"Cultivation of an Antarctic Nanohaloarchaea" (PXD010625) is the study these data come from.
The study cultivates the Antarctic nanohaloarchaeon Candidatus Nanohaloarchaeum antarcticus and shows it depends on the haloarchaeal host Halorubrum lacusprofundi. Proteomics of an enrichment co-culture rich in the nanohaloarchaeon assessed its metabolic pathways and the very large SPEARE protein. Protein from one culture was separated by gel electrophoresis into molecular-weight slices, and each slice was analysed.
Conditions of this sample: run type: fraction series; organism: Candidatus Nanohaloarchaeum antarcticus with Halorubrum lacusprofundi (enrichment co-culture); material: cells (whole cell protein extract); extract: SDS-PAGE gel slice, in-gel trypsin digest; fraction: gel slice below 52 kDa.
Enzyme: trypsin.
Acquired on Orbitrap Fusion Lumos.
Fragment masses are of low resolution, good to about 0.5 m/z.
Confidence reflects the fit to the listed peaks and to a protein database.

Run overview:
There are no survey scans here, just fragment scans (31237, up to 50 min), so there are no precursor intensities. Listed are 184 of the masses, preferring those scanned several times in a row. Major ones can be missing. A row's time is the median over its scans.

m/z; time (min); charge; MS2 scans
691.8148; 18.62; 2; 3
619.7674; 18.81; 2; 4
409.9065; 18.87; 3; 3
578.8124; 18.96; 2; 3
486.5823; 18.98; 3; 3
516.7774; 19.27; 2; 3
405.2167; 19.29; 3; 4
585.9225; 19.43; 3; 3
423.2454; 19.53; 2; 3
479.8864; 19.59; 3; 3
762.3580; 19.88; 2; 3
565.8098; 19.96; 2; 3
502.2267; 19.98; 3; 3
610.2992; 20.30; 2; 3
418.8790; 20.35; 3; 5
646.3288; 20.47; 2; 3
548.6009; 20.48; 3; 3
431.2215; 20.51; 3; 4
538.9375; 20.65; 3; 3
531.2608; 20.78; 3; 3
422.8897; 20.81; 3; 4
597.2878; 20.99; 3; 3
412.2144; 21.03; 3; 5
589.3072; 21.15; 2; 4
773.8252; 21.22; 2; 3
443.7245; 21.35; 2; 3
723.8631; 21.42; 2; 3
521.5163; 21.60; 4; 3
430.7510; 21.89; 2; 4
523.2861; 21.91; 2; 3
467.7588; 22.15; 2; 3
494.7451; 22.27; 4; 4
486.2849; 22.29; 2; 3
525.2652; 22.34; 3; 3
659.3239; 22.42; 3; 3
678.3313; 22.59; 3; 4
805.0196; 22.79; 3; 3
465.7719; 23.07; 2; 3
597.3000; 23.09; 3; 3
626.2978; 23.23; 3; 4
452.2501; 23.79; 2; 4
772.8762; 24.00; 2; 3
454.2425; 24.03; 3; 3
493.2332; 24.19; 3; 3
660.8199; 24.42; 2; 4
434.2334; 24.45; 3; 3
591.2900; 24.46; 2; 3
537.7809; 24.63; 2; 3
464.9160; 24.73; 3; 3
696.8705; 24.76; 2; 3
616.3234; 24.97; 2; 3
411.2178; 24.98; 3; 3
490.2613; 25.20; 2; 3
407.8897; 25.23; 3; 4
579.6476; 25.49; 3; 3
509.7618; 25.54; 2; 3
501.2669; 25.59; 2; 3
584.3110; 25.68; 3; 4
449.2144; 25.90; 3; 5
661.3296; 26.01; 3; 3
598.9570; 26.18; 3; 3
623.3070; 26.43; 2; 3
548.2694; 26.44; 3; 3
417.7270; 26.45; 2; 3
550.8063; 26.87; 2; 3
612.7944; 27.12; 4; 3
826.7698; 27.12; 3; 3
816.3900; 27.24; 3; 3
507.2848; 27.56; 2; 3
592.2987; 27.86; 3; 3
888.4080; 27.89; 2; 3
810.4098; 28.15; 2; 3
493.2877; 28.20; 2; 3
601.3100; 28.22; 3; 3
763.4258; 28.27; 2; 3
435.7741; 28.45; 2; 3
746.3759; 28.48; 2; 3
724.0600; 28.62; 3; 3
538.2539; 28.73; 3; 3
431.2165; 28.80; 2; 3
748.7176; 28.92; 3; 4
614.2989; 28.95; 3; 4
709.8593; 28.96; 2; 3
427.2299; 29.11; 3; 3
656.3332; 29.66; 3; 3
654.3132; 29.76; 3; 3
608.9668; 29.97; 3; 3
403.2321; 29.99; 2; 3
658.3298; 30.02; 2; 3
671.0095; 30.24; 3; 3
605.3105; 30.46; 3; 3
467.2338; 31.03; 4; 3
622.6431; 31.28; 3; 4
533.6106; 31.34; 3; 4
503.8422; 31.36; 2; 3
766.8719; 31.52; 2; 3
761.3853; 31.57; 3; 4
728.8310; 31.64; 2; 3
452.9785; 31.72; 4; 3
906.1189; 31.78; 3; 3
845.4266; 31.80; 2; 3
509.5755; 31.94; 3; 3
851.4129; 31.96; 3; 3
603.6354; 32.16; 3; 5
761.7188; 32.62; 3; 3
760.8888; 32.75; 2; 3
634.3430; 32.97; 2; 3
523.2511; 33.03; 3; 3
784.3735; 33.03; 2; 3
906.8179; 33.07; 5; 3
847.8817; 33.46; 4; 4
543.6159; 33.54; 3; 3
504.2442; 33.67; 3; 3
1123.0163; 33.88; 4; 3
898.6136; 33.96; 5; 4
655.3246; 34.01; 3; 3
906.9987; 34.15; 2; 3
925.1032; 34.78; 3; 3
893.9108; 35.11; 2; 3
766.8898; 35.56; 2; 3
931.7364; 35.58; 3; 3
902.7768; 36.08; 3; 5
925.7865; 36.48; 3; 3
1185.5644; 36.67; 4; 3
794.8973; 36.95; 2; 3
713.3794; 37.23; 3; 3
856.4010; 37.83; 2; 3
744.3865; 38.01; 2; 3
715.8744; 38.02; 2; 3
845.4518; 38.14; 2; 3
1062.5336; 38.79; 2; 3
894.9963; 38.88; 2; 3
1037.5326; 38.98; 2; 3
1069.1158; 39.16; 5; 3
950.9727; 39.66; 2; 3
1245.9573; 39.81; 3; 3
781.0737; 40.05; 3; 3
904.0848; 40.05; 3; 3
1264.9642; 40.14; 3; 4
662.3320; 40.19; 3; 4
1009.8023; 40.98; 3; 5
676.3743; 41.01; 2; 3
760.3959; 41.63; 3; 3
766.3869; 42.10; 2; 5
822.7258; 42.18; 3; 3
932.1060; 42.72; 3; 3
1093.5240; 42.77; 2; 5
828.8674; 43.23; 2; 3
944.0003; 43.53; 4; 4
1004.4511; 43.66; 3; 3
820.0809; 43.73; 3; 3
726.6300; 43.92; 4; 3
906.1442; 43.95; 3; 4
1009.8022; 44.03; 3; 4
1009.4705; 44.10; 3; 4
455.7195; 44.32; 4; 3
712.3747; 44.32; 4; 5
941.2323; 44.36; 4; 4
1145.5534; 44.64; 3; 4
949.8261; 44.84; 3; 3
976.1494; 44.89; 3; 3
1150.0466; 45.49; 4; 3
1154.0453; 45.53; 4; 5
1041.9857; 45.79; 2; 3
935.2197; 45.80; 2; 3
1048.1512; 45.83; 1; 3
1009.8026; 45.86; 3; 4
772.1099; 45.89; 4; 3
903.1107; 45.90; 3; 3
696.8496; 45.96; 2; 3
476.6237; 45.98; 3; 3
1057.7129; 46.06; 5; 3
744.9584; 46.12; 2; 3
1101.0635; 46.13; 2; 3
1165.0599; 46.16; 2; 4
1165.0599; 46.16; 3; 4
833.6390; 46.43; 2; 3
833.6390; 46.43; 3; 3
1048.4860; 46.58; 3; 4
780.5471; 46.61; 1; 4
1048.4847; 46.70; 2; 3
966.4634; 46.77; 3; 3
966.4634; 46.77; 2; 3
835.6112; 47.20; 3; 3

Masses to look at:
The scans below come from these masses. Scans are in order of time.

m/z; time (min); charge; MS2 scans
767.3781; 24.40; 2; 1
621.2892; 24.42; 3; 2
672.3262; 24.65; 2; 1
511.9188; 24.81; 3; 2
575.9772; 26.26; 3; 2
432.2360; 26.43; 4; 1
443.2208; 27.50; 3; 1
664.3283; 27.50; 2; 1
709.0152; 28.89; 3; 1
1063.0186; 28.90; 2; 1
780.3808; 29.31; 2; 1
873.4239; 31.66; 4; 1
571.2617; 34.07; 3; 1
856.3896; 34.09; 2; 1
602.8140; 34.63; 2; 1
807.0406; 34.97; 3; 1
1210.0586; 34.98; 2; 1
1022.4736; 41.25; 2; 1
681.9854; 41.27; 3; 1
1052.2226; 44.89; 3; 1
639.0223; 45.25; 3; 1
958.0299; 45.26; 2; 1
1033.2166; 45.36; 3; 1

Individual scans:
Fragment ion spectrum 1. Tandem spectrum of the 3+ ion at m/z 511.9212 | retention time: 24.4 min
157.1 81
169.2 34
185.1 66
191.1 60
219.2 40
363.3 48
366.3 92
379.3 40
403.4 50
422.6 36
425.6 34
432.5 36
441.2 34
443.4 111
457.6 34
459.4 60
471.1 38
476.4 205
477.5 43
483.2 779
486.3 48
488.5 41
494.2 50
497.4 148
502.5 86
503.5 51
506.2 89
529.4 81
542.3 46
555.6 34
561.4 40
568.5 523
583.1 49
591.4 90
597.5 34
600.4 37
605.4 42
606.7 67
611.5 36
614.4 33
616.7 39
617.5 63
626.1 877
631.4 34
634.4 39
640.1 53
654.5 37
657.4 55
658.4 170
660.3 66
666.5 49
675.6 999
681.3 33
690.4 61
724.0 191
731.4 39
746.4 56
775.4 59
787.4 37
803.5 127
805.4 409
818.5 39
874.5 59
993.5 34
Fragment matches: 363.3 -> y3 +STR | 476.4 -> y4 +L | 591.4 -> y5 +D | 690.4 -> y6 +V | 805.4 -> y7 +D | 403.4 -> y7++ | 568.5 -> y10++ +SRS | 626.1 -> y11++ +D | 675.6 -> y12++ +V | 724.0 -> y13++ +P | 483.2 -> y13+++ | 185.1 -> b2 +SP | 486.3 -> b5 +VDS | 874.5 -> y8-H2O | 157.1 -> a2 or y1-H2O | 506.2 -> precursor-H2O+++ | 477.5 -> y4 13C
Best candidate: SPVDSRSDVDLSTR
Match probability: 99%
Next best: -

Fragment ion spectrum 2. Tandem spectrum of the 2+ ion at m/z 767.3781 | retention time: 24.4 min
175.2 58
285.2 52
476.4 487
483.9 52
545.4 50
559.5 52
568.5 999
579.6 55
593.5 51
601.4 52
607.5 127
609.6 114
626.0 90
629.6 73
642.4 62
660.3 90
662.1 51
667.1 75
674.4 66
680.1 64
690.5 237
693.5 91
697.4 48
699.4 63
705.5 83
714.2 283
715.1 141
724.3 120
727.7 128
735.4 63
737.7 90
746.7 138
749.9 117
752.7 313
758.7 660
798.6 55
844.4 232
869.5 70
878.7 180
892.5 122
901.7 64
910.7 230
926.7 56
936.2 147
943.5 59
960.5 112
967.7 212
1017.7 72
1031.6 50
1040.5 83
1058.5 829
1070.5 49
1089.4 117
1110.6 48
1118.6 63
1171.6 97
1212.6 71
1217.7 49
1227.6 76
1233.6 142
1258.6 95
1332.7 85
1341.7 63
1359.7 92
Same neutral mass as scan 1, at another charge and at about the same time. Recurring here: scan 1's y4, y6, y10++ and y11++.
Fragment matches: 175.2 -> y1 +R | 476.4 -> y4 +LST | 690.5 -> y6 +VD | 892.5 -> y8 +SD | 568.5 -> y10++ +SR | 626.0 -> y11++ +D | 642.4 -> b6 | 844.4 -> b8 +SD | 943.5 -> b9 +V | 1058.5 -> b10 +D | 1171.6 -> b11 +L | 1258.6 -> b12 +S | 1359.7 -> b13 +T | 1031.6 -> y9-NH3 | 1118.6 -> y10-NH3 | 1233.6 -> y11-NH3 | 1332.7 -> y12-NH3 | 1040.5 -> b10-H2O | 1341.7 -> b13-H2O | 758.7 -> precursor-H2O++
Best candidate: SPVDSRSDVDLSTR
Match probability: 99%
Next best: -

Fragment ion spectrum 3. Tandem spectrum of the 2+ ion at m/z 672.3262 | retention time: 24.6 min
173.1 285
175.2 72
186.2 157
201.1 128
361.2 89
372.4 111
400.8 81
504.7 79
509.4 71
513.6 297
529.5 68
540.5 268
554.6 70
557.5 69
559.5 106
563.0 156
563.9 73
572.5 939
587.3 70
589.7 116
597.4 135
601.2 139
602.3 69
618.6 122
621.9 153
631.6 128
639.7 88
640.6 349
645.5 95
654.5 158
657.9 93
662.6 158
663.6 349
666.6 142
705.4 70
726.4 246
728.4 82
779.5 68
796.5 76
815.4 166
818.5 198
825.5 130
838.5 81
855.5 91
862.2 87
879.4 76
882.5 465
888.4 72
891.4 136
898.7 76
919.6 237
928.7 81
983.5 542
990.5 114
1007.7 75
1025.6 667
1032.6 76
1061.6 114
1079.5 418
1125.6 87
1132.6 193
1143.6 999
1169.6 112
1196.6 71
Fragment matches: 597.4 -> y4 | 726.4 -> y5 +E | 825.5 -> y6 +V | 882.5 -> y7 +G | 983.5 -> y8 +T | 1143.6 -> y9 +C(+57.02) | 572.5 -> y9++ | 621.9 -> y10++ +V | 201.1 -> b2 +TV | 361.2 -> b3 +C(+57.02) | 173.1 -> a2 | 1169.6 -> a10 | 663.6 -> precursor-H2O++
Best candidate: TVC(+57.02)TGVEM(+15.99)FRK
Match probability: 99%
Next best: -

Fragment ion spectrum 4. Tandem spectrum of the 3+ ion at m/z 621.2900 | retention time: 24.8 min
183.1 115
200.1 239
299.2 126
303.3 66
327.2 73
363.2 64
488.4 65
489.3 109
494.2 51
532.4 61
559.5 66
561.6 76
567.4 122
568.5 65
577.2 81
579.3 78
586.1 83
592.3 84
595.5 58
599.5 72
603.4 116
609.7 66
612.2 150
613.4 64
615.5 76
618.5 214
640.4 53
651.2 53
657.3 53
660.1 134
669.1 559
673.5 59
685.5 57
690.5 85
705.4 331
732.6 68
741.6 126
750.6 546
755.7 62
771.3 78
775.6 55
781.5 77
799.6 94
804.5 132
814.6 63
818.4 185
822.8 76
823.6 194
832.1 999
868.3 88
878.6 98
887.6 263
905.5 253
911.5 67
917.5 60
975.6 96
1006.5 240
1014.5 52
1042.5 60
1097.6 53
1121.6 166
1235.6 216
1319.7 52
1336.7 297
Fragment matches: 303.3 -> y2 +RK | 489.3 -> y4 +AD | 705.4 -> y6 +SE | 818.4 -> y7 +L | 905.5 -> y8 +S | 1006.5 -> y9 +T | 1121.6 -> y10 +D | 1235.6 -> y11 +N | 1336.7 -> y12 +T | 669.1 -> y12++ | 750.6 -> y13++ +Y | 832.1 -> y14++ +Y | 200.1 -> b2 +AQ | 363.2 -> b3 +Y | 579.3 -> b10++ | 1319.7 -> y12-NH3 | 660.1 -> y12-H2O++ | 741.6 -> y13-H2O++ | 183.1 -> b2-NH3 | 771.3 -> b14-H2O++ | 618.5 -> y11++ or y5
Best candidate: AQYYTNDTSLSEADRK
Match probability: 99%
Next best: -

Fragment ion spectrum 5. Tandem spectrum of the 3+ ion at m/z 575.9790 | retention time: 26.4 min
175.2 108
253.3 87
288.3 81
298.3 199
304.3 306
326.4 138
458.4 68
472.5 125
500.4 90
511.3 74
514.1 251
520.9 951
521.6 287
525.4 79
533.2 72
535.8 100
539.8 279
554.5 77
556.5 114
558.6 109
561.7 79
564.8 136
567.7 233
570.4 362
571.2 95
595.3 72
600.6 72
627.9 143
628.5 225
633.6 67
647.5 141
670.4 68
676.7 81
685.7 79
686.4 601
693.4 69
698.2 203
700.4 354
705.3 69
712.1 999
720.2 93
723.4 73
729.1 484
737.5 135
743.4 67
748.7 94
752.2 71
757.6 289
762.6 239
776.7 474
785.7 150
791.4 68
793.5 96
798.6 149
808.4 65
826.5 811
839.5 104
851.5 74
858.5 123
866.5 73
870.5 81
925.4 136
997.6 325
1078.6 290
Fragment matches: 175.2 -> y1 +R | 304.3 -> y2 +E | 700.4 -> y6 | 520.9 -> y9++ +AIR | 627.9 -> y11++ +VD | 685.7 -> y12++ +D | 729.1 -> y13++ +S | 472.5 -> b4 | 686.4 -> b6 +VD | 757.6 -> b7 +A | 870.5 -> b8 +I | 514.1 -> b9++ +R | 647.5 -> b12++ +PGL | 712.1 -> b13++ +E | 776.7 -> b14++ +E | 676.7 -> y12-H2O++ | 253.3 -> b2-NH3 | 570.4 -> precursor-H2O+++
Best candidate: LRSDVDAIRPGLEER
Match probability: 99%
Next best: -

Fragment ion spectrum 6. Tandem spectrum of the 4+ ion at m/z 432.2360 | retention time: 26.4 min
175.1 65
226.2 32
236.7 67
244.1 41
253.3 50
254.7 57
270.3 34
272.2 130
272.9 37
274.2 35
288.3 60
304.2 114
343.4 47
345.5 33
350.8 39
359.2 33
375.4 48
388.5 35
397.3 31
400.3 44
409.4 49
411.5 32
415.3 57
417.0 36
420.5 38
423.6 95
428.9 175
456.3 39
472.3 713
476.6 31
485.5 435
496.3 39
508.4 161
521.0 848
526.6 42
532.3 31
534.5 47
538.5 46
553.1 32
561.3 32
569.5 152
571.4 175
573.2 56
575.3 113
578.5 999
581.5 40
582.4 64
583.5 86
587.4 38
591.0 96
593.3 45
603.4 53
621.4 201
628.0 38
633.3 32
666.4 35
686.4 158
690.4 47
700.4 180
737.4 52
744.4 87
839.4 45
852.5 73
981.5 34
Same neutral mass as scan 5, in a different charge state and at about the same time. Shared peaks include that scan's b4, b6, y1, y2, y6, y9++ and y11++.
Fragment matches: 175.1 -> y1 +R | 304.2 -> y2 +E | 603.4 -> y5 +GLE | 700.4 -> y6 +P | 350.8 -> y6++ | 428.9 -> y7++ +R | 485.5 -> y8++ +I | 521.0 -> y9++ +A | 578.5 -> y10++ +D | 628.0 -> y11++ +V | 270.3 -> b2 +LR | 472.3 -> b4 +SD | 236.7 -> b4++ | 571.4 -> b5 +V | 686.4 -> b6 +D | 591.0 -> b11++ | 415.3 -> y3-H2O | 569.5 -> y10-H2O++ | 852.5 -> b8-H2O
Best candidate: LRSDVDAIRPGLEER
Match probability: 99%
Next best: -

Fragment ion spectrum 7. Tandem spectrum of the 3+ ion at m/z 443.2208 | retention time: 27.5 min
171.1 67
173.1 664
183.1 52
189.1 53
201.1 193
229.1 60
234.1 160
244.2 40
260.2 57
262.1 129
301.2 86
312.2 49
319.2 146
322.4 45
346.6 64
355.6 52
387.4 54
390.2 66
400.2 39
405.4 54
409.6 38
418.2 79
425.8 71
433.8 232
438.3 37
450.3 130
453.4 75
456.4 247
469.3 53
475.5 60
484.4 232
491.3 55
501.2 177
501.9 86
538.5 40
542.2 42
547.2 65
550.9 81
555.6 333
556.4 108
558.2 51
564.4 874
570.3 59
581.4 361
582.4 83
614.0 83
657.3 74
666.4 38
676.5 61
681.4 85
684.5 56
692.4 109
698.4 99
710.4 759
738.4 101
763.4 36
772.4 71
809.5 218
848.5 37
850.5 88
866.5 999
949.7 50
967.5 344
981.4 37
Against scan 3, the neutral mass is about 16.00 Da lighter. Recurring here: that scan's b2. Moved by the same mass: that scan's y4 to 581.4, y5 to 710.4, y6 to 809.5, y7 to 866.5, y8 to 967.5.
Fragment matches: 450.3 -> y3 +FRK | 581.4 -> y4 +M | 710.4 -> y5 +E | 355.6 -> y5++ | 809.5 -> y6 +V | 405.4 -> y6++ | 866.5 -> y7 +G | 433.8 -> y7++ | 967.5 -> y8 +T | 484.4 -> y8++ | 564.4 -> y9++ +C(+57.02) | 614.0 -> y10++ +V | 201.1 -> b2 +TV | 260.2 -> b5++ +C(+57.02)TG | 848.5 -> y7-H2O | 183.1 -> b2-H2O | 173.1 -> a2 | 582.4 -> y4 13C
Best candidate: TVC(+57.02)TGVEMFRK
Match probability: 99%
Next best: -

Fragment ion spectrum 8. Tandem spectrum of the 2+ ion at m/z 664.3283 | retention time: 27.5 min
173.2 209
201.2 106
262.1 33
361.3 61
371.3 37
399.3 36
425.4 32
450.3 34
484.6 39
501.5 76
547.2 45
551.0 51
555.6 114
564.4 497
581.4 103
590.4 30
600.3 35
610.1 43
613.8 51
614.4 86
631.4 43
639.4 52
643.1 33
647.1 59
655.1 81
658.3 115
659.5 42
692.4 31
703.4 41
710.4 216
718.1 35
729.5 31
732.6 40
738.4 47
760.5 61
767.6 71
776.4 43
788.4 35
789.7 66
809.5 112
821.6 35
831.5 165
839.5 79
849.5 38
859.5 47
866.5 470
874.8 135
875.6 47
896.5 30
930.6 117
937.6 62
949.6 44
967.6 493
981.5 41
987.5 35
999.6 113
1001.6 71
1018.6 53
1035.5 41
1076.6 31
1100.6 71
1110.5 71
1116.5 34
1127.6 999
Same neutral mass as scan 7, at another charge and at about the same time. Shared peaks include scan 7's b2, y3, y4, y5, y6, y7 and y8.
Fragment matches: 450.3 -> y3 +FRK | 581.4 -> y4 +M | 710.4 -> y5 +E | 809.5 -> y6 +V | 866.5 -> y7 +G | 967.6 -> y8 +T | 1127.6 -> y9 +C(+57.02) | 201.2 -> b2 +TV | 361.3 -> b3 +C(+57.02) | 692.4 -> y5-H2O | 849.5 -> y7-NH3 | 949.6 -> y8-H2O | 1110.5 -> y9-NH3 | 555.6 -> y9-H2O++ | 600.3 -> b6-H2O | 173.2 -> a2 | 590.4 -> a6 | 564.4 -> y9++ or y4-NH3 | 655.1 -> precursor-H2O++
Best candidate: TVC(+57.02)TGVEMFRK
Match probability: 99%
Next best: -

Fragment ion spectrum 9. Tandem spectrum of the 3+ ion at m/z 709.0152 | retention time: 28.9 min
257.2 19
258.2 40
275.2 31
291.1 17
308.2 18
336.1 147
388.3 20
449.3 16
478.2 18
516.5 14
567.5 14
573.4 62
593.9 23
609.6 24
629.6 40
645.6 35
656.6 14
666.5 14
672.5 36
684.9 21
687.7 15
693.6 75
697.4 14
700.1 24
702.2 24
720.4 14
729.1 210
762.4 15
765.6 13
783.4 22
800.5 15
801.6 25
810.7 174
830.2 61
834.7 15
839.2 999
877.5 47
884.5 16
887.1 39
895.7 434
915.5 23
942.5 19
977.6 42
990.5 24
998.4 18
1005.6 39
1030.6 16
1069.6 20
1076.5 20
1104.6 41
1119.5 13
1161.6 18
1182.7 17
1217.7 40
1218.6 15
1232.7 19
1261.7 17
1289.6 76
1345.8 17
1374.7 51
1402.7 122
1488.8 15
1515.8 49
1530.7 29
Fragment matches: 275.2 -> y2 +QK | 573.4 -> y6 | 672.5 -> y7 +V | 915.5 -> y9 +DQ | 593.9 -> y11++ +RD | 629.6 -> y12++ +A | 693.6 -> y13++ +Q | 729.1 -> y14++ +A | 810.7 -> y15++ +Y | 839.2 -> y16++ +G | 895.7 -> y17++ +L | 1005.6 -> y19++ +GY | 336.1 -> b3 +DGY | 258.2 -> y2-NH3 | 783.4 -> y8-NH3 | 801.6 -> y15-H2O++
Best candidate: DGYLGYAQARDDQVGGAIQK
Match probability: 99%
Next best: -

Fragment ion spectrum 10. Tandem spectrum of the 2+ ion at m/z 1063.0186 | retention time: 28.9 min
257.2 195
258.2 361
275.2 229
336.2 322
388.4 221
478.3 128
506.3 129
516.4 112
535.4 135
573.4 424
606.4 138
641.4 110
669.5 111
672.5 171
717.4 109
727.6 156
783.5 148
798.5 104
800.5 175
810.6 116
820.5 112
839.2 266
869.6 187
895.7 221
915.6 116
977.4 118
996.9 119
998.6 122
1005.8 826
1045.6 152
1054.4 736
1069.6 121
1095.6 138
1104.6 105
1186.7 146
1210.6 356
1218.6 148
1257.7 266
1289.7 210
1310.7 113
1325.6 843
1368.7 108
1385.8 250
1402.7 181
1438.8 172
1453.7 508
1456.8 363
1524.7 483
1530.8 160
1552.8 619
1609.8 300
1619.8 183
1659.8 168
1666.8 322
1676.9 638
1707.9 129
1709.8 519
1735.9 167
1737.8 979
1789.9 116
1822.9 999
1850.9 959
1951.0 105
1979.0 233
The same neutral mass as scan 9, in a different charge state and at about the same time. The peaks in common include scan 9's y2, y6, y7, y9, y15++, y16++, y17++ and y19++.
Fragment matches: 275.2 -> y2 +QK | 388.4 -> y3 +I | 516.4 -> y5 +GA | 573.4 -> y6 +G | 672.5 -> y7 +V | 800.5 -> y8 +Q | 915.6 -> y9 +D | 1186.7 -> y11 +RD | 1257.7 -> y12 +A | 1385.8 -> y13 +Q | 1456.8 -> y14 +A | 1619.8 -> y15 +Y | 810.6 -> y15++ | 1676.9 -> y16 +G | 839.2 -> y16++ | 1789.9 -> y17 +L | 895.7 -> y17++ | 977.4 -> y18++ +Y | 1005.8 -> y19++ +G | 336.2 -> b3 +DGY | 506.3 -> b5 +LG | 669.5 -> b6 +Y | 1095.6 -> b10 | 1210.6 -> b11 +D | 1325.6 -> b12 +D | 1453.7 -> b13 +Q | 727.6 -> b13++ | 1552.8 -> b14 +V | 1609.8 -> b15 +G | 1666.8 -> b16 +G | 1737.8 -> b17 +A | 869.6 -> b17++ | 1850.9 -> b18 +I | 1979.0 -> b19 +Q | 257.2 -> y2-H2O | 258.2 -> y2-NH3 | 783.5 -> y8-NH3 | 1368.7 -> y13-NH3 | 1438.8 -> y14-H2O | 1659.8 -> y16-NH3 | 478.3 -> a5 | 641.4 -> a6 | 1951.0 -> a19 | 1054.4 -> precursor-H2O++
Best candidate: DGYLGYAQARDDQVGGAIQK
Match probability: 99%
Next best: -

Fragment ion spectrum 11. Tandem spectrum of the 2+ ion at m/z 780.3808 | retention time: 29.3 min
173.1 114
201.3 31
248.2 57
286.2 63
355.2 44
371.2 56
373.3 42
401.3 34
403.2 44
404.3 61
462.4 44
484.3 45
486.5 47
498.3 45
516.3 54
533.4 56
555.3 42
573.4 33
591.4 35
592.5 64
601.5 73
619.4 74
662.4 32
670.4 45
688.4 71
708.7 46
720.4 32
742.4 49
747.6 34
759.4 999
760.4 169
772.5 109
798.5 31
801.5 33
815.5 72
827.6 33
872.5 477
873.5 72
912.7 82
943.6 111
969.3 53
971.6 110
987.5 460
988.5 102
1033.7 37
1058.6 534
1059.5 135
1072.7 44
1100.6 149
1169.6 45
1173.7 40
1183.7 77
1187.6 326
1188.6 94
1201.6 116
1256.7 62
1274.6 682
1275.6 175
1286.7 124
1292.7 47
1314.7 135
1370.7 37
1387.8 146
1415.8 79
Fragment matches: 404.3 -> y4 | 533.4 -> y5 +E | 662.4 -> y6 +E | 759.4 -> y7 +P | 872.5 -> y8 +L | 987.5 -> y9 +D | 1058.6 -> y10 +A | 1187.6 -> y11 +E | 1274.6 -> y12 +S | 1387.8 -> y13 +L | 173.1 -> b2 +TA | 286.2 -> b3 +L | 373.3 -> b4 +S | 573.4 -> b6 +EA | 688.4 -> b7 +D | 801.5 -> b8 +L | 516.3 -> y5-NH3 | 742.4 -> y7-NH3 | 1169.6 -> y11-H2O | 1256.7 -> y12-H2O | 1370.7 -> y13-NH3 | 355.2 -> b4-H2O | 484.3 -> b5-H2O | 555.3 -> b6-H2O | 670.4 -> b7-H2O | 760.4 -> y7 13C | 873.5 -> y8 13C | 988.5 -> y9 13C | 1059.5 -> y10 13C | 1188.6 -> y11 13C | 1275.6 -> y12 13C
Best candidate: TALSEADLPEEAASR
Match probability: 99%
Next best: -

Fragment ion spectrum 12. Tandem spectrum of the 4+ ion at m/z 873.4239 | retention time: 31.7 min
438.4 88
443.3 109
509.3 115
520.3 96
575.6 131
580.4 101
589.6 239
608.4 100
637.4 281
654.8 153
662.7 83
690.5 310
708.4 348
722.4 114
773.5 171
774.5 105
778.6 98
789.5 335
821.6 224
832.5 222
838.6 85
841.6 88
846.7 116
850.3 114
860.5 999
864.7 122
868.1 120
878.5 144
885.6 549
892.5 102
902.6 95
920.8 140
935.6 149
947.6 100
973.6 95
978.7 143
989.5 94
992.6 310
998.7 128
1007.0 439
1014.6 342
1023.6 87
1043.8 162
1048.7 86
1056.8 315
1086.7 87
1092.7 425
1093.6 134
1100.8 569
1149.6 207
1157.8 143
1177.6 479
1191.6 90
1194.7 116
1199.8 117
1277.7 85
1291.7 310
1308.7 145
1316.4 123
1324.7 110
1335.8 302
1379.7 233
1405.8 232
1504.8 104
Fragment matches: 438.4 -> y4 | 509.3 -> y5 +A | 580.4 -> y6 +A | 637.4 -> y7 +G | 708.4 -> y8 +A | 878.5 -> y10 +GI | 935.6 -> y11 +G | 992.6 -> y12 +G | 1093.6 -> y13 +T | 1194.7 -> y14 +T | 1291.7 -> y15 +P | 1405.8 -> y16 +N | 1504.8 -> y17 +V | 850.3 -> y19++ +GH | 885.6 -> y20++ +A | 978.7 -> y22++ +DA | 1007.0 -> y23++ +G | 1056.8 -> y24++ +V | 1157.8 -> y26++ +MA | 1316.4 -> y29++ +PGY | 789.5 -> b7 | 860.5 -> b8 +A | 1014.6 -> b10 +PG | 1177.6 -> b11 +Y | 589.6 -> b11++ | 1308.7 -> b12 +M | 1379.7 -> b13 +A | 1043.8 -> b21++ | 1100.8 -> b22++ +N | 1199.8 -> b24++ +PT | 1335.8 -> b28++ | 832.5 -> a8 | 821.6 -> y9 or y18++
Best candidate: RPYDSAVAPGYMAVGDAAGHVNPTTGGGIAGAAYAGK
Match probability: 99%
Next best: -

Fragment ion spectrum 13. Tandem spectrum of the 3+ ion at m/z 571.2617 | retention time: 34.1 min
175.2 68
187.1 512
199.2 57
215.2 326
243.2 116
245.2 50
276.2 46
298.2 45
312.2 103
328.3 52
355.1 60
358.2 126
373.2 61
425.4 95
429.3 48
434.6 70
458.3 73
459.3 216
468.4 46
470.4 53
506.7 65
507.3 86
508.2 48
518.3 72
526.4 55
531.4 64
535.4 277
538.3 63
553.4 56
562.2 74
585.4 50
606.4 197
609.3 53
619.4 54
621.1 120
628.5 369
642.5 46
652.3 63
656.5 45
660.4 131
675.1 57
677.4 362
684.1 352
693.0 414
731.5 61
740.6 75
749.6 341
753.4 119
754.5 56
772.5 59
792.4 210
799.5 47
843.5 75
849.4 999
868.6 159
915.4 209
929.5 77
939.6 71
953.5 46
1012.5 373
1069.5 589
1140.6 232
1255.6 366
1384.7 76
Fragment matches: 175.2 -> y1 +R | 312.2 -> y2 +H | 459.3 -> y3 +F | 606.4 -> y4 +F | 677.4 -> y5 +A | 792.4 -> y6 +D | 849.4 -> y7 +G | 425.4 -> y7++ | 1012.5 -> y8 +Y | 506.7 -> y8++ | 1069.5 -> y9 +G | 535.4 -> y9++ | 1140.6 -> y10 +A | 1255.6 -> y11 +D | 628.5 -> y11++ | 1384.7 -> y12 +E | 693.0 -> y12++ | 749.6 -> y13++ +I | 215.2 -> b2 +DV | 328.3 -> b3 +I | 518.3 -> b10++ | 660.4 -> y5-NH3 | 684.1 -> y12-H2O++ | 187.1 -> a2
Best candidate: DVIEDAGYGDAFFHR
Match probability: 99%
Next best: -

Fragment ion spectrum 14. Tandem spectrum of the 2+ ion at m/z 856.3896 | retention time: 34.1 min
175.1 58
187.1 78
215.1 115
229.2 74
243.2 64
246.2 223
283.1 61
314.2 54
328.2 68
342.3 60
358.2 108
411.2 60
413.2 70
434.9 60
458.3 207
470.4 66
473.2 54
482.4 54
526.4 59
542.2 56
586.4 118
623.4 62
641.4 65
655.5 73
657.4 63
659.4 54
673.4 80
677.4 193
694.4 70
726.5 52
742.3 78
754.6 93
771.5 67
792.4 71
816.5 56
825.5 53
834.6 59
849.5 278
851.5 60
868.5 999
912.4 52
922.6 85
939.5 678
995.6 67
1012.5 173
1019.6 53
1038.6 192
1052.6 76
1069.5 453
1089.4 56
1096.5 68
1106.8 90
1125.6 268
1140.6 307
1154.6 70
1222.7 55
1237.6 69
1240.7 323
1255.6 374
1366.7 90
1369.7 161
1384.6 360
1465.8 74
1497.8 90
The same neutral mass as scan 13, at another charge and at about the same time. Shared peaks include that scan's y5, y6, y7, y8, y9, y10, y11 and y12.
Fragment matches: 175.1 -> y1 +R | 677.4 -> y5 | 792.4 -> y6 +D | 849.5 -> y7 +G | 1012.5 -> y8 +Y | 1069.5 -> y9 +G | 1140.6 -> y10 +A | 1255.6 -> y11 +D | 1384.6 -> y12 +E | 1497.8 -> y13 +I | 215.1 -> b2 +DV | 328.2 -> b3 +I | 659.4 -> y5-H2O | 1052.6 -> y9-NH3 | 1237.6 -> y11-H2O | 1366.7 -> y12-H2O | 1089.4 -> b11-NH3 | 187.1 -> a2
Best candidate: DVIEDAGYGDAFFHR
Match probability: 99%
Next best: -

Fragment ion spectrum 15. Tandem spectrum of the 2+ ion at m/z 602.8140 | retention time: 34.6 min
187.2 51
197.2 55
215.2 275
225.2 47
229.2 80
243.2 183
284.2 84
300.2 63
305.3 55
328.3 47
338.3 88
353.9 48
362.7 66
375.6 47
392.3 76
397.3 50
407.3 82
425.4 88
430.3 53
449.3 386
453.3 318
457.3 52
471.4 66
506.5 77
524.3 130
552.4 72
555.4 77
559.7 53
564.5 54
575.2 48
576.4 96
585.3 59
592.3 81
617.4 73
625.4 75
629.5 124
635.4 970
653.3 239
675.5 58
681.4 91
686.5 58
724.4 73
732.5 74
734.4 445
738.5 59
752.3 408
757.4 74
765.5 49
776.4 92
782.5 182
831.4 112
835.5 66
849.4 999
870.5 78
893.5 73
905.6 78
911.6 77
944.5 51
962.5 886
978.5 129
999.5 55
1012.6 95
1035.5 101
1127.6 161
Fragment matches: 305.3 -> y3 +TGK | 392.3 -> y4 +S | 449.3 -> y5 +G | 635.4 -> y6 +W | 734.4 -> y7 +V | 849.4 -> y8 +D | 425.4 -> y8++ | 962.5 -> y9 +L | 243.2 -> b2 +EL | 471.4 -> b4 +LD | 187.2 -> y2-NH3 | 617.4 -> y6-H2O | 831.4 -> y8-H2O | 944.5 -> y9-H2O | 338.3 -> b3-H2O | 453.3 -> b4-H2O | 552.4 -> b5-H2O | 738.5 -> b6-H2O | 215.2 -> a2 | 328.3 -> a3
Best candidate: ELLDVWGSTGK
Match probability: 99%
Next best: -

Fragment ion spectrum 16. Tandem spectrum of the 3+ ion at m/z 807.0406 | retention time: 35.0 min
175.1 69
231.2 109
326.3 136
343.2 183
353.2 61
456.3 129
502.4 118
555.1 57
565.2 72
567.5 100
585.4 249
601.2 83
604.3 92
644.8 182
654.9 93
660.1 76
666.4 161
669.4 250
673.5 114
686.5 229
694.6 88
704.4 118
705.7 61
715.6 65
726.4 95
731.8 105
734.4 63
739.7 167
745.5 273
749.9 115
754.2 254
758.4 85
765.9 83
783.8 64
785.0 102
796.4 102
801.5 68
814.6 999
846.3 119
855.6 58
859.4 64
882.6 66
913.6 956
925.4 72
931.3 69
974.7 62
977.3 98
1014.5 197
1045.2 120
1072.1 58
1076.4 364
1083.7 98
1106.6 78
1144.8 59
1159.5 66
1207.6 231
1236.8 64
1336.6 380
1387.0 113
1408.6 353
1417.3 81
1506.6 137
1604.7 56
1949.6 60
Fragment matches: 175.1 -> y1 +R | 343.2 -> y3 +PA | 456.3 -> y4 +L | 585.4 -> y5 +E | 686.5 -> y6 +T | 814.6 -> y8 +GA | 913.6 -> y9 +V | 1083.7 -> y11 +AV | 1159.5 -> y21++ | 231.2 -> b2 +TE | 745.5 -> b6 | 846.3 -> b7 +T | 1076.4 -> b9 +DD | 1207.6 -> b10 +M | 604.3 -> b10++ | 1336.6 -> b11 +E | 704.4 -> b12++ +A | 1506.6 -> b13 +V | 754.2 -> b13++ | 326.3 -> y3-NH3 | 796.4 -> y8-H2O
Best candidate: TEYDHVTDDMEAVVGATELPAR
Match probability: 99%
Next best: -

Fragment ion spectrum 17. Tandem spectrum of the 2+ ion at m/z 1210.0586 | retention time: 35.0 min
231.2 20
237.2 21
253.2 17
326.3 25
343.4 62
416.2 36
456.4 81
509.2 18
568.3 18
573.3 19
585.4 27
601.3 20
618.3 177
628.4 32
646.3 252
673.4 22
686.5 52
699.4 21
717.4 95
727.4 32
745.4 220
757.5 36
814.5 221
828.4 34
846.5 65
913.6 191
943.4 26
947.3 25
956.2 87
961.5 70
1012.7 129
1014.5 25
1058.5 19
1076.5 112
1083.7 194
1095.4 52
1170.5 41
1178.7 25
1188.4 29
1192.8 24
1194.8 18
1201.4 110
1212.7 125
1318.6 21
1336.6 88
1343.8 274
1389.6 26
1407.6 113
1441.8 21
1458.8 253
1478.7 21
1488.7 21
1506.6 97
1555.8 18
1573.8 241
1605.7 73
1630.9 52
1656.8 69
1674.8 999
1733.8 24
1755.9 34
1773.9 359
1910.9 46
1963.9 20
Same neutral mass as scan 16, in a different charge state and at about the same time. The peaks in common include scan 16's b13, y3, y4, y5, y6, y8, y9 and y11.
Fragment matches: 343.4 -> y3 +PAR | 456.4 -> y4 +L | 585.4 -> y5 +E | 686.5 -> y6 +T | 757.5 -> y7 +A | 814.5 -> y8 +G | 913.6 -> y9 +V | 1012.7 -> y10 +V | 1083.7 -> y11 +A | 1212.7 -> y12 +E | 1343.8 -> y13 +M | 1458.8 -> y14 +D | 1573.8 -> y15 +D | 1674.8 -> y16 +T | 1773.9 -> y17 +V | 1910.9 -> y18 +H | 956.2 -> y18++ | 231.2 -> b2 +TE | 509.2 -> b4 +YD | 646.3 -> b5 +H | 745.4 -> b6 +V | 846.5 -> b7 +T | 961.5 -> b8 +D | 1076.5 -> b9 +D | 1336.6 -> b11 +ME | 1407.6 -> b12 +A | 1506.6 -> b13 +V | 1605.7 -> b14 +V | 1733.8 -> b16 +GA | 1963.9 -> b18 +TE | 326.3 -> y3-NH3 | 568.3 -> y5-NH3 | 1194.8 -> y12-H2O | 1441.8 -> y14-NH3 | 1555.8 -> y15-H2O | 1656.8 -> y16-H2O | 1755.9 -> y17-H2O | 628.4 -> b5-H2O | 727.4 -> b6-H2O | 828.4 -> b7-H2O | 943.4 -> b8-H2O | 1058.5 -> b9-H2O | 1318.6 -> b11-H2O | 1389.6 -> b12-H2O | 1488.7 -> b13-H2O | 618.3 -> a5 | 717.4 -> a6 | 1478.7 -> a13 | 1201.4 -> precursor-H2O++
Best candidate: TEYDHVTDDMEAVVGATELPAR
Match probability: 99%
Next best: -

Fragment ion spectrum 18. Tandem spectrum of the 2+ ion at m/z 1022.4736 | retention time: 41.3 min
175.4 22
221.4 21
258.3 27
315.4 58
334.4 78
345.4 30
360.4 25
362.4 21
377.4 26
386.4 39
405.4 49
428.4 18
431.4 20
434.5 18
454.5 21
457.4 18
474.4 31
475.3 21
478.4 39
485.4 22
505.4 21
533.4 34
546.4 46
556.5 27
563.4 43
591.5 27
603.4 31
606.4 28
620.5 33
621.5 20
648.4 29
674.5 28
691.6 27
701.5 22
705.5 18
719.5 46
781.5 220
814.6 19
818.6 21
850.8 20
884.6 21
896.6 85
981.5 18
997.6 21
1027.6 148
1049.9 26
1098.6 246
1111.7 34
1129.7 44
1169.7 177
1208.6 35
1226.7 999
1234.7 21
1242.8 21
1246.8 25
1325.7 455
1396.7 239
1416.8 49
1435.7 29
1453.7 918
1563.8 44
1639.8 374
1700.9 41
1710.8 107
Fragment matches: 175.4 -> y1 +R | 345.4 -> y3 +VA | 474.4 -> y4 +E | 621.5 -> y5 +F | 781.5 -> y6 +C(+57.02) | 896.6 -> y7 +D | 1027.6 -> y8 +M | 1098.6 -> y9 +A | 1169.7 -> y10 +A | 1226.7 -> y11 +G | 1325.7 -> y12 +V | 1396.7 -> y13 +A | 1453.7 -> y14 +G | 1639.8 -> y15 +W | 1710.8 -> y16 +A | 334.4 -> b3 +YGI | 405.4 -> b4 +A | 591.5 -> b5 +W | 648.4 -> b6 +G | 719.5 -> b7 +A | 818.6 -> b8 +V | 457.4 -> y4-NH3 | 603.4 -> y5-H2O | 1208.6 -> y11-H2O | 1435.7 -> y14-H2O | 701.5 -> b7-H2O | 377.4 -> a4 | 563.4 -> a5 | 620.5 -> a6 | 691.6 -> a7
Best candidate: YGIAWGAVGAAMDC(+57.02)FEVAR
Match probability: 99%
Next best: -

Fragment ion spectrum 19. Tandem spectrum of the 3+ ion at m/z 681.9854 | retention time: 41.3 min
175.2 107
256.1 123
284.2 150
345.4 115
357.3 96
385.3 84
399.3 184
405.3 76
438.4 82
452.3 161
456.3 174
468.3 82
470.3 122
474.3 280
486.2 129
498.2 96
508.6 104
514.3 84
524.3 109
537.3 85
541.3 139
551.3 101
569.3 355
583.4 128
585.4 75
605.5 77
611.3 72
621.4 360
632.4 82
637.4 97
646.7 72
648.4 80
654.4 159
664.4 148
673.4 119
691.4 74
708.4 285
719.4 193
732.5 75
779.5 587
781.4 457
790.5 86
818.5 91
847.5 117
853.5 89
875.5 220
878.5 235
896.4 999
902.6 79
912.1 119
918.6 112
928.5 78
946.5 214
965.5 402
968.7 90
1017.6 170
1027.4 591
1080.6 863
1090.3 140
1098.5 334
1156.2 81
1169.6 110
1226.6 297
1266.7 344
Same neutral mass as scan 18, in a different charge state and at about the same time. Shared peaks include scan 18's y4, y5, y6, y7, y8, y9, y10 and y11.
Fragment matches: 175.2 -> y1 +R | 345.4 -> y3 +VA | 474.3 -> y4 +E | 621.4 -> y5 +F | 781.4 -> y6 +C(+57.02) | 896.4 -> y7 +D | 1027.4 -> y8 +M | 514.3 -> y8++ | 1098.5 -> y9 +A | 1169.6 -> y10 +A | 585.4 -> y10++ | 1226.6 -> y11 +G | 405.3 -> b4 | 648.4 -> b6 +WG | 719.4 -> b7 +A | 818.5 -> b8 +V | 875.5 -> b9 +G | 438.4 -> b9++ | 946.5 -> b10 +A | 1017.6 -> b11 +A | 632.4 -> b13++ +MD | 456.3 -> y4-H2O | 878.5 -> y7-H2O | 654.4 -> y12-H2O++ | 928.5 -> b10-H2O | 691.4 -> a7 | 790.5 -> a8
Best candidate: YGIAWGAVGAAMDC(+57.02)FEVAR
Match probability: 99%
Next best: -

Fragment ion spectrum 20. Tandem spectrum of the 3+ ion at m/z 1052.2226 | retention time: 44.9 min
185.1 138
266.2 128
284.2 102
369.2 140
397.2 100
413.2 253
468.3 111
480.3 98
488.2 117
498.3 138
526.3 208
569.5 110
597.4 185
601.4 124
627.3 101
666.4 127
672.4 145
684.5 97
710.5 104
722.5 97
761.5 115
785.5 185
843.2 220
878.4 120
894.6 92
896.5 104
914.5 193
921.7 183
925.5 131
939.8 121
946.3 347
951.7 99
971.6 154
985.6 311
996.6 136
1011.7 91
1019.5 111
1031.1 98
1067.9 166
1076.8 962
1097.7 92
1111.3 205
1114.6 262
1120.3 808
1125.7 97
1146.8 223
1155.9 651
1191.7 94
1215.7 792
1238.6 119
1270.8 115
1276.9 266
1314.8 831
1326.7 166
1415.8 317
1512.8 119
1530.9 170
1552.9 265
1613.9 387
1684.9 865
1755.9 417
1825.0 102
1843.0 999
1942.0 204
Fragment matches: 488.2 -> y4 | 601.4 -> y5 +I | 672.4 -> y6 +A | 785.5 -> y7 +L | 914.5 -> y8 +E | 985.6 -> y9 +A | 1114.6 -> y10 +E | 1215.7 -> y11 +T | 1314.8 -> y12 +V | 1415.8 -> y13 +T | 1530.9 -> y14 +D | 946.3 -> y18++ | 498.3 -> b5 | 684.5 -> b6 +E(+57.02) | 896.5 -> y8-H2O | 480.3 -> b5-H2O | 666.4 -> b6-H2O | 1076.8 -> b21-H2O++ | 284.2 -> a3
Best candidate: LTPSVE(+57.02)LASPLVSAAMDTVTEAELAIELAR
Match probability: 15%
Next best: LTPSVELASPLVSAAM(+57.02)DTVTEAELAIELAR (prob. 10%)
The site of the modification is ambiguous.

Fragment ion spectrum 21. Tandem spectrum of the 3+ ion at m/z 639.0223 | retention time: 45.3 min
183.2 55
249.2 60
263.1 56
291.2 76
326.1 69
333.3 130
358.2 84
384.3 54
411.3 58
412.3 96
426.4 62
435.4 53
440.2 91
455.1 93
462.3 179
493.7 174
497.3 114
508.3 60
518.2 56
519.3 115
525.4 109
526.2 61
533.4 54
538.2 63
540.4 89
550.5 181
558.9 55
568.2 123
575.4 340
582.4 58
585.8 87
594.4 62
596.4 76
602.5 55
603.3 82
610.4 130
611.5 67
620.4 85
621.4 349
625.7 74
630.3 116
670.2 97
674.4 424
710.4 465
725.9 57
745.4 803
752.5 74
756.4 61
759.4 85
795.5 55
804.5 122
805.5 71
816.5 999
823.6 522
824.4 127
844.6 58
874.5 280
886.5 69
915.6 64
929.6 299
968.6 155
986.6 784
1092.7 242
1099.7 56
Fragment matches: 333.3 -> y3 +GEK | 462.3 -> y4 +E | 575.4 -> y5 +L | 674.4 -> y6 +V | 745.4 -> y7 +A | 816.5 -> y8 +A | 929.6 -> y9 +I | 1092.7 -> y10 +Y | 603.3 -> y11++ +L | 426.4 -> b5 | 497.3 -> b6 +A | 568.2 -> b7 +A | 710.4 -> b9 +AA | 823.6 -> b10 +L | 412.3 -> b10++ | 986.6 -> b11 +Y | 493.7 -> b11++ | 1099.7 -> b12 +I | 550.5 -> b12++ | 585.8 -> b13++ +A | 594.4 -> y11-H2O++ | 968.6 -> b11-H2O | 540.4 -> a7 | 621.4 -> b14++ or b8-H2O | 824.4 -> b10 13C
Best candidate: GPTGIAAAALYIAAVLEGEK
Match probability: 99%
Next best: -

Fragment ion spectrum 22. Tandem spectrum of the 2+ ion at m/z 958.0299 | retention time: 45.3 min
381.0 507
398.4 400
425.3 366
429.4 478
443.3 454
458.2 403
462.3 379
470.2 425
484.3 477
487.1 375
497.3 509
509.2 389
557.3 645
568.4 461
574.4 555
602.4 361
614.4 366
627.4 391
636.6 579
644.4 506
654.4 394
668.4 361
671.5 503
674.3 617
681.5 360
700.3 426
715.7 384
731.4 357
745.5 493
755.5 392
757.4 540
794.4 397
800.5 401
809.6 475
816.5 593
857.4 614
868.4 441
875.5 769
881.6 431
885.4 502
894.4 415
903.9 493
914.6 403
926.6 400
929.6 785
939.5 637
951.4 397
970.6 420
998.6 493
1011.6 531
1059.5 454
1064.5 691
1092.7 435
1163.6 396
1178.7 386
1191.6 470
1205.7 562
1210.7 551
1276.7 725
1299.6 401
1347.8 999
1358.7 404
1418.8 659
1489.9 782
Same neutral mass as scan 21, at another charge and at about the same time. Shared peaks include scan 21's b6, b7, y4, y6, y7, y8, y9 and y10.
Fragment matches: 462.3 -> y4 | 674.3 -> y6 +VL | 745.5 -> y7 +A | 816.5 -> y8 +A | 929.6 -> y9 +I | 1092.7 -> y10 +Y | 1205.7 -> y11 +L | 1276.7 -> y12 +A | 1347.8 -> y13 +A | 1418.8 -> y14 +A | 1489.9 -> y15 +A | 497.3 -> b6 | 568.4 -> b7 +A
Best candidate: GPTGIAAAALYIAAVLEGEK
Match probability: 85%
Next best: PGTGIAAAALYIAAVLEGEK (prob. 15%)
The order of two neighbouring residues is in doubt.

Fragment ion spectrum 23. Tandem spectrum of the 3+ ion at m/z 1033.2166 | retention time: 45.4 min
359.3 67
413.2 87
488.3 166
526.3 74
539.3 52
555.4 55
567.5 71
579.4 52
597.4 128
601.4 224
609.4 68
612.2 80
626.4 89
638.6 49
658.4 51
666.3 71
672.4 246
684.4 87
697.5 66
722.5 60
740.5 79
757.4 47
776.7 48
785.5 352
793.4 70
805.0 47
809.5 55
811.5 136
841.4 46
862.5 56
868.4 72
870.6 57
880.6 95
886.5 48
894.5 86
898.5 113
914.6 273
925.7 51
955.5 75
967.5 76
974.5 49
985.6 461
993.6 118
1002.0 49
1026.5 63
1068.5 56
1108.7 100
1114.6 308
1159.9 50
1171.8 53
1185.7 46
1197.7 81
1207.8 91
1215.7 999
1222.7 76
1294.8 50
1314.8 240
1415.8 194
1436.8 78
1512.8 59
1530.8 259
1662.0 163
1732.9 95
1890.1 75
Fragment matches: 359.3 -> y3 +LAR | 488.3 -> y4 +E | 601.4 -> y5 +I | 672.4 -> y6 +A | 785.5 -> y7 +L | 914.6 -> y8 +E | 985.6 -> y9 +A | 1114.6 -> y10 +E | 1215.7 -> y11 +T | 1314.8 -> y12 +V | 1415.8 -> y13 +T | 1530.8 -> y14 +D | 1662.0 -> y15 +M | 1732.9 -> y16 +A | 740.5 -> b7 | 811.5 -> b8 +A | 898.5 -> b9 +S | 1108.7 -> b11 +PL | 1207.8 -> b12 +V | 1294.8 -> b13 +S | 1436.8 -> b15 +AA | 1197.7 -> y11-H2O | 1512.8 -> y14-H2O | 609.4 -> b6-H2O | 722.5 -> b7-H2O | 793.4 -> b8-H2O | 880.6 -> b9-H2O | 870.6 -> a9
Best candidate: LTPSVELASPLVSAAMDTVTEAELAIELAR
Match probability: 99%
Next best: -

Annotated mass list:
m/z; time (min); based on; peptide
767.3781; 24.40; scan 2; SPVDSRSDVDLSTR
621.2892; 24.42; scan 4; AQYYTNDTSLSEADRK
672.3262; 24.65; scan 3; TVC(+57.02)TGVEM(+15.99)FRK
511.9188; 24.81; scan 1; SPVDSRSDVDLSTR
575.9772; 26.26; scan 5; LRSDVDAIRPGLEER
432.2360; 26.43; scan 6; LRSDVDAIRPGLEER
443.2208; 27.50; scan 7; TVC(+57.02)TGVEMFRK
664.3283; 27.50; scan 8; TVC(+57.02)TGVEMFRK
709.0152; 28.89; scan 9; DGYLGYAQARDDQVGGAIQK
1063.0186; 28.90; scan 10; DGYLGYAQARDDQVGGAIQK
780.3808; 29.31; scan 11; TALSEADLPEEAASR
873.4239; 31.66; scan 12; RPYDSAVAPGYMAVGDAAGHVNPTTGGGIAGAAYAGK
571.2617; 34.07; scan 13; DVIEDAGYGDAFFHR
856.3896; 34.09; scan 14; DVIEDAGYGDAFFHR
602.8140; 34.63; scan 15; ELLDVWGSTGK
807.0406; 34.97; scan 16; TEYDHVTDDMEAVVGATELPAR
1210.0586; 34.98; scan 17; TEYDHVTDDMEAVVGATELPAR
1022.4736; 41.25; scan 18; YGIAWGAVGAAMDC(+57.02)FEVAR
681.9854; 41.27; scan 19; YGIAWGAVGAAMDC(+57.02)FEVAR
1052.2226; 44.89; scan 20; LTPSVE(+57.02)LASPLVSAAMDTVTEAELAIELAR (only a guess)
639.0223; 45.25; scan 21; GPTGIAAAALYIAAVLEGEK
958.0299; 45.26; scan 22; GPTGIAAAALYIAAVLEGEK
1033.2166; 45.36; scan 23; LTPSVELASPLVSAAMDTVTEAELAIELAR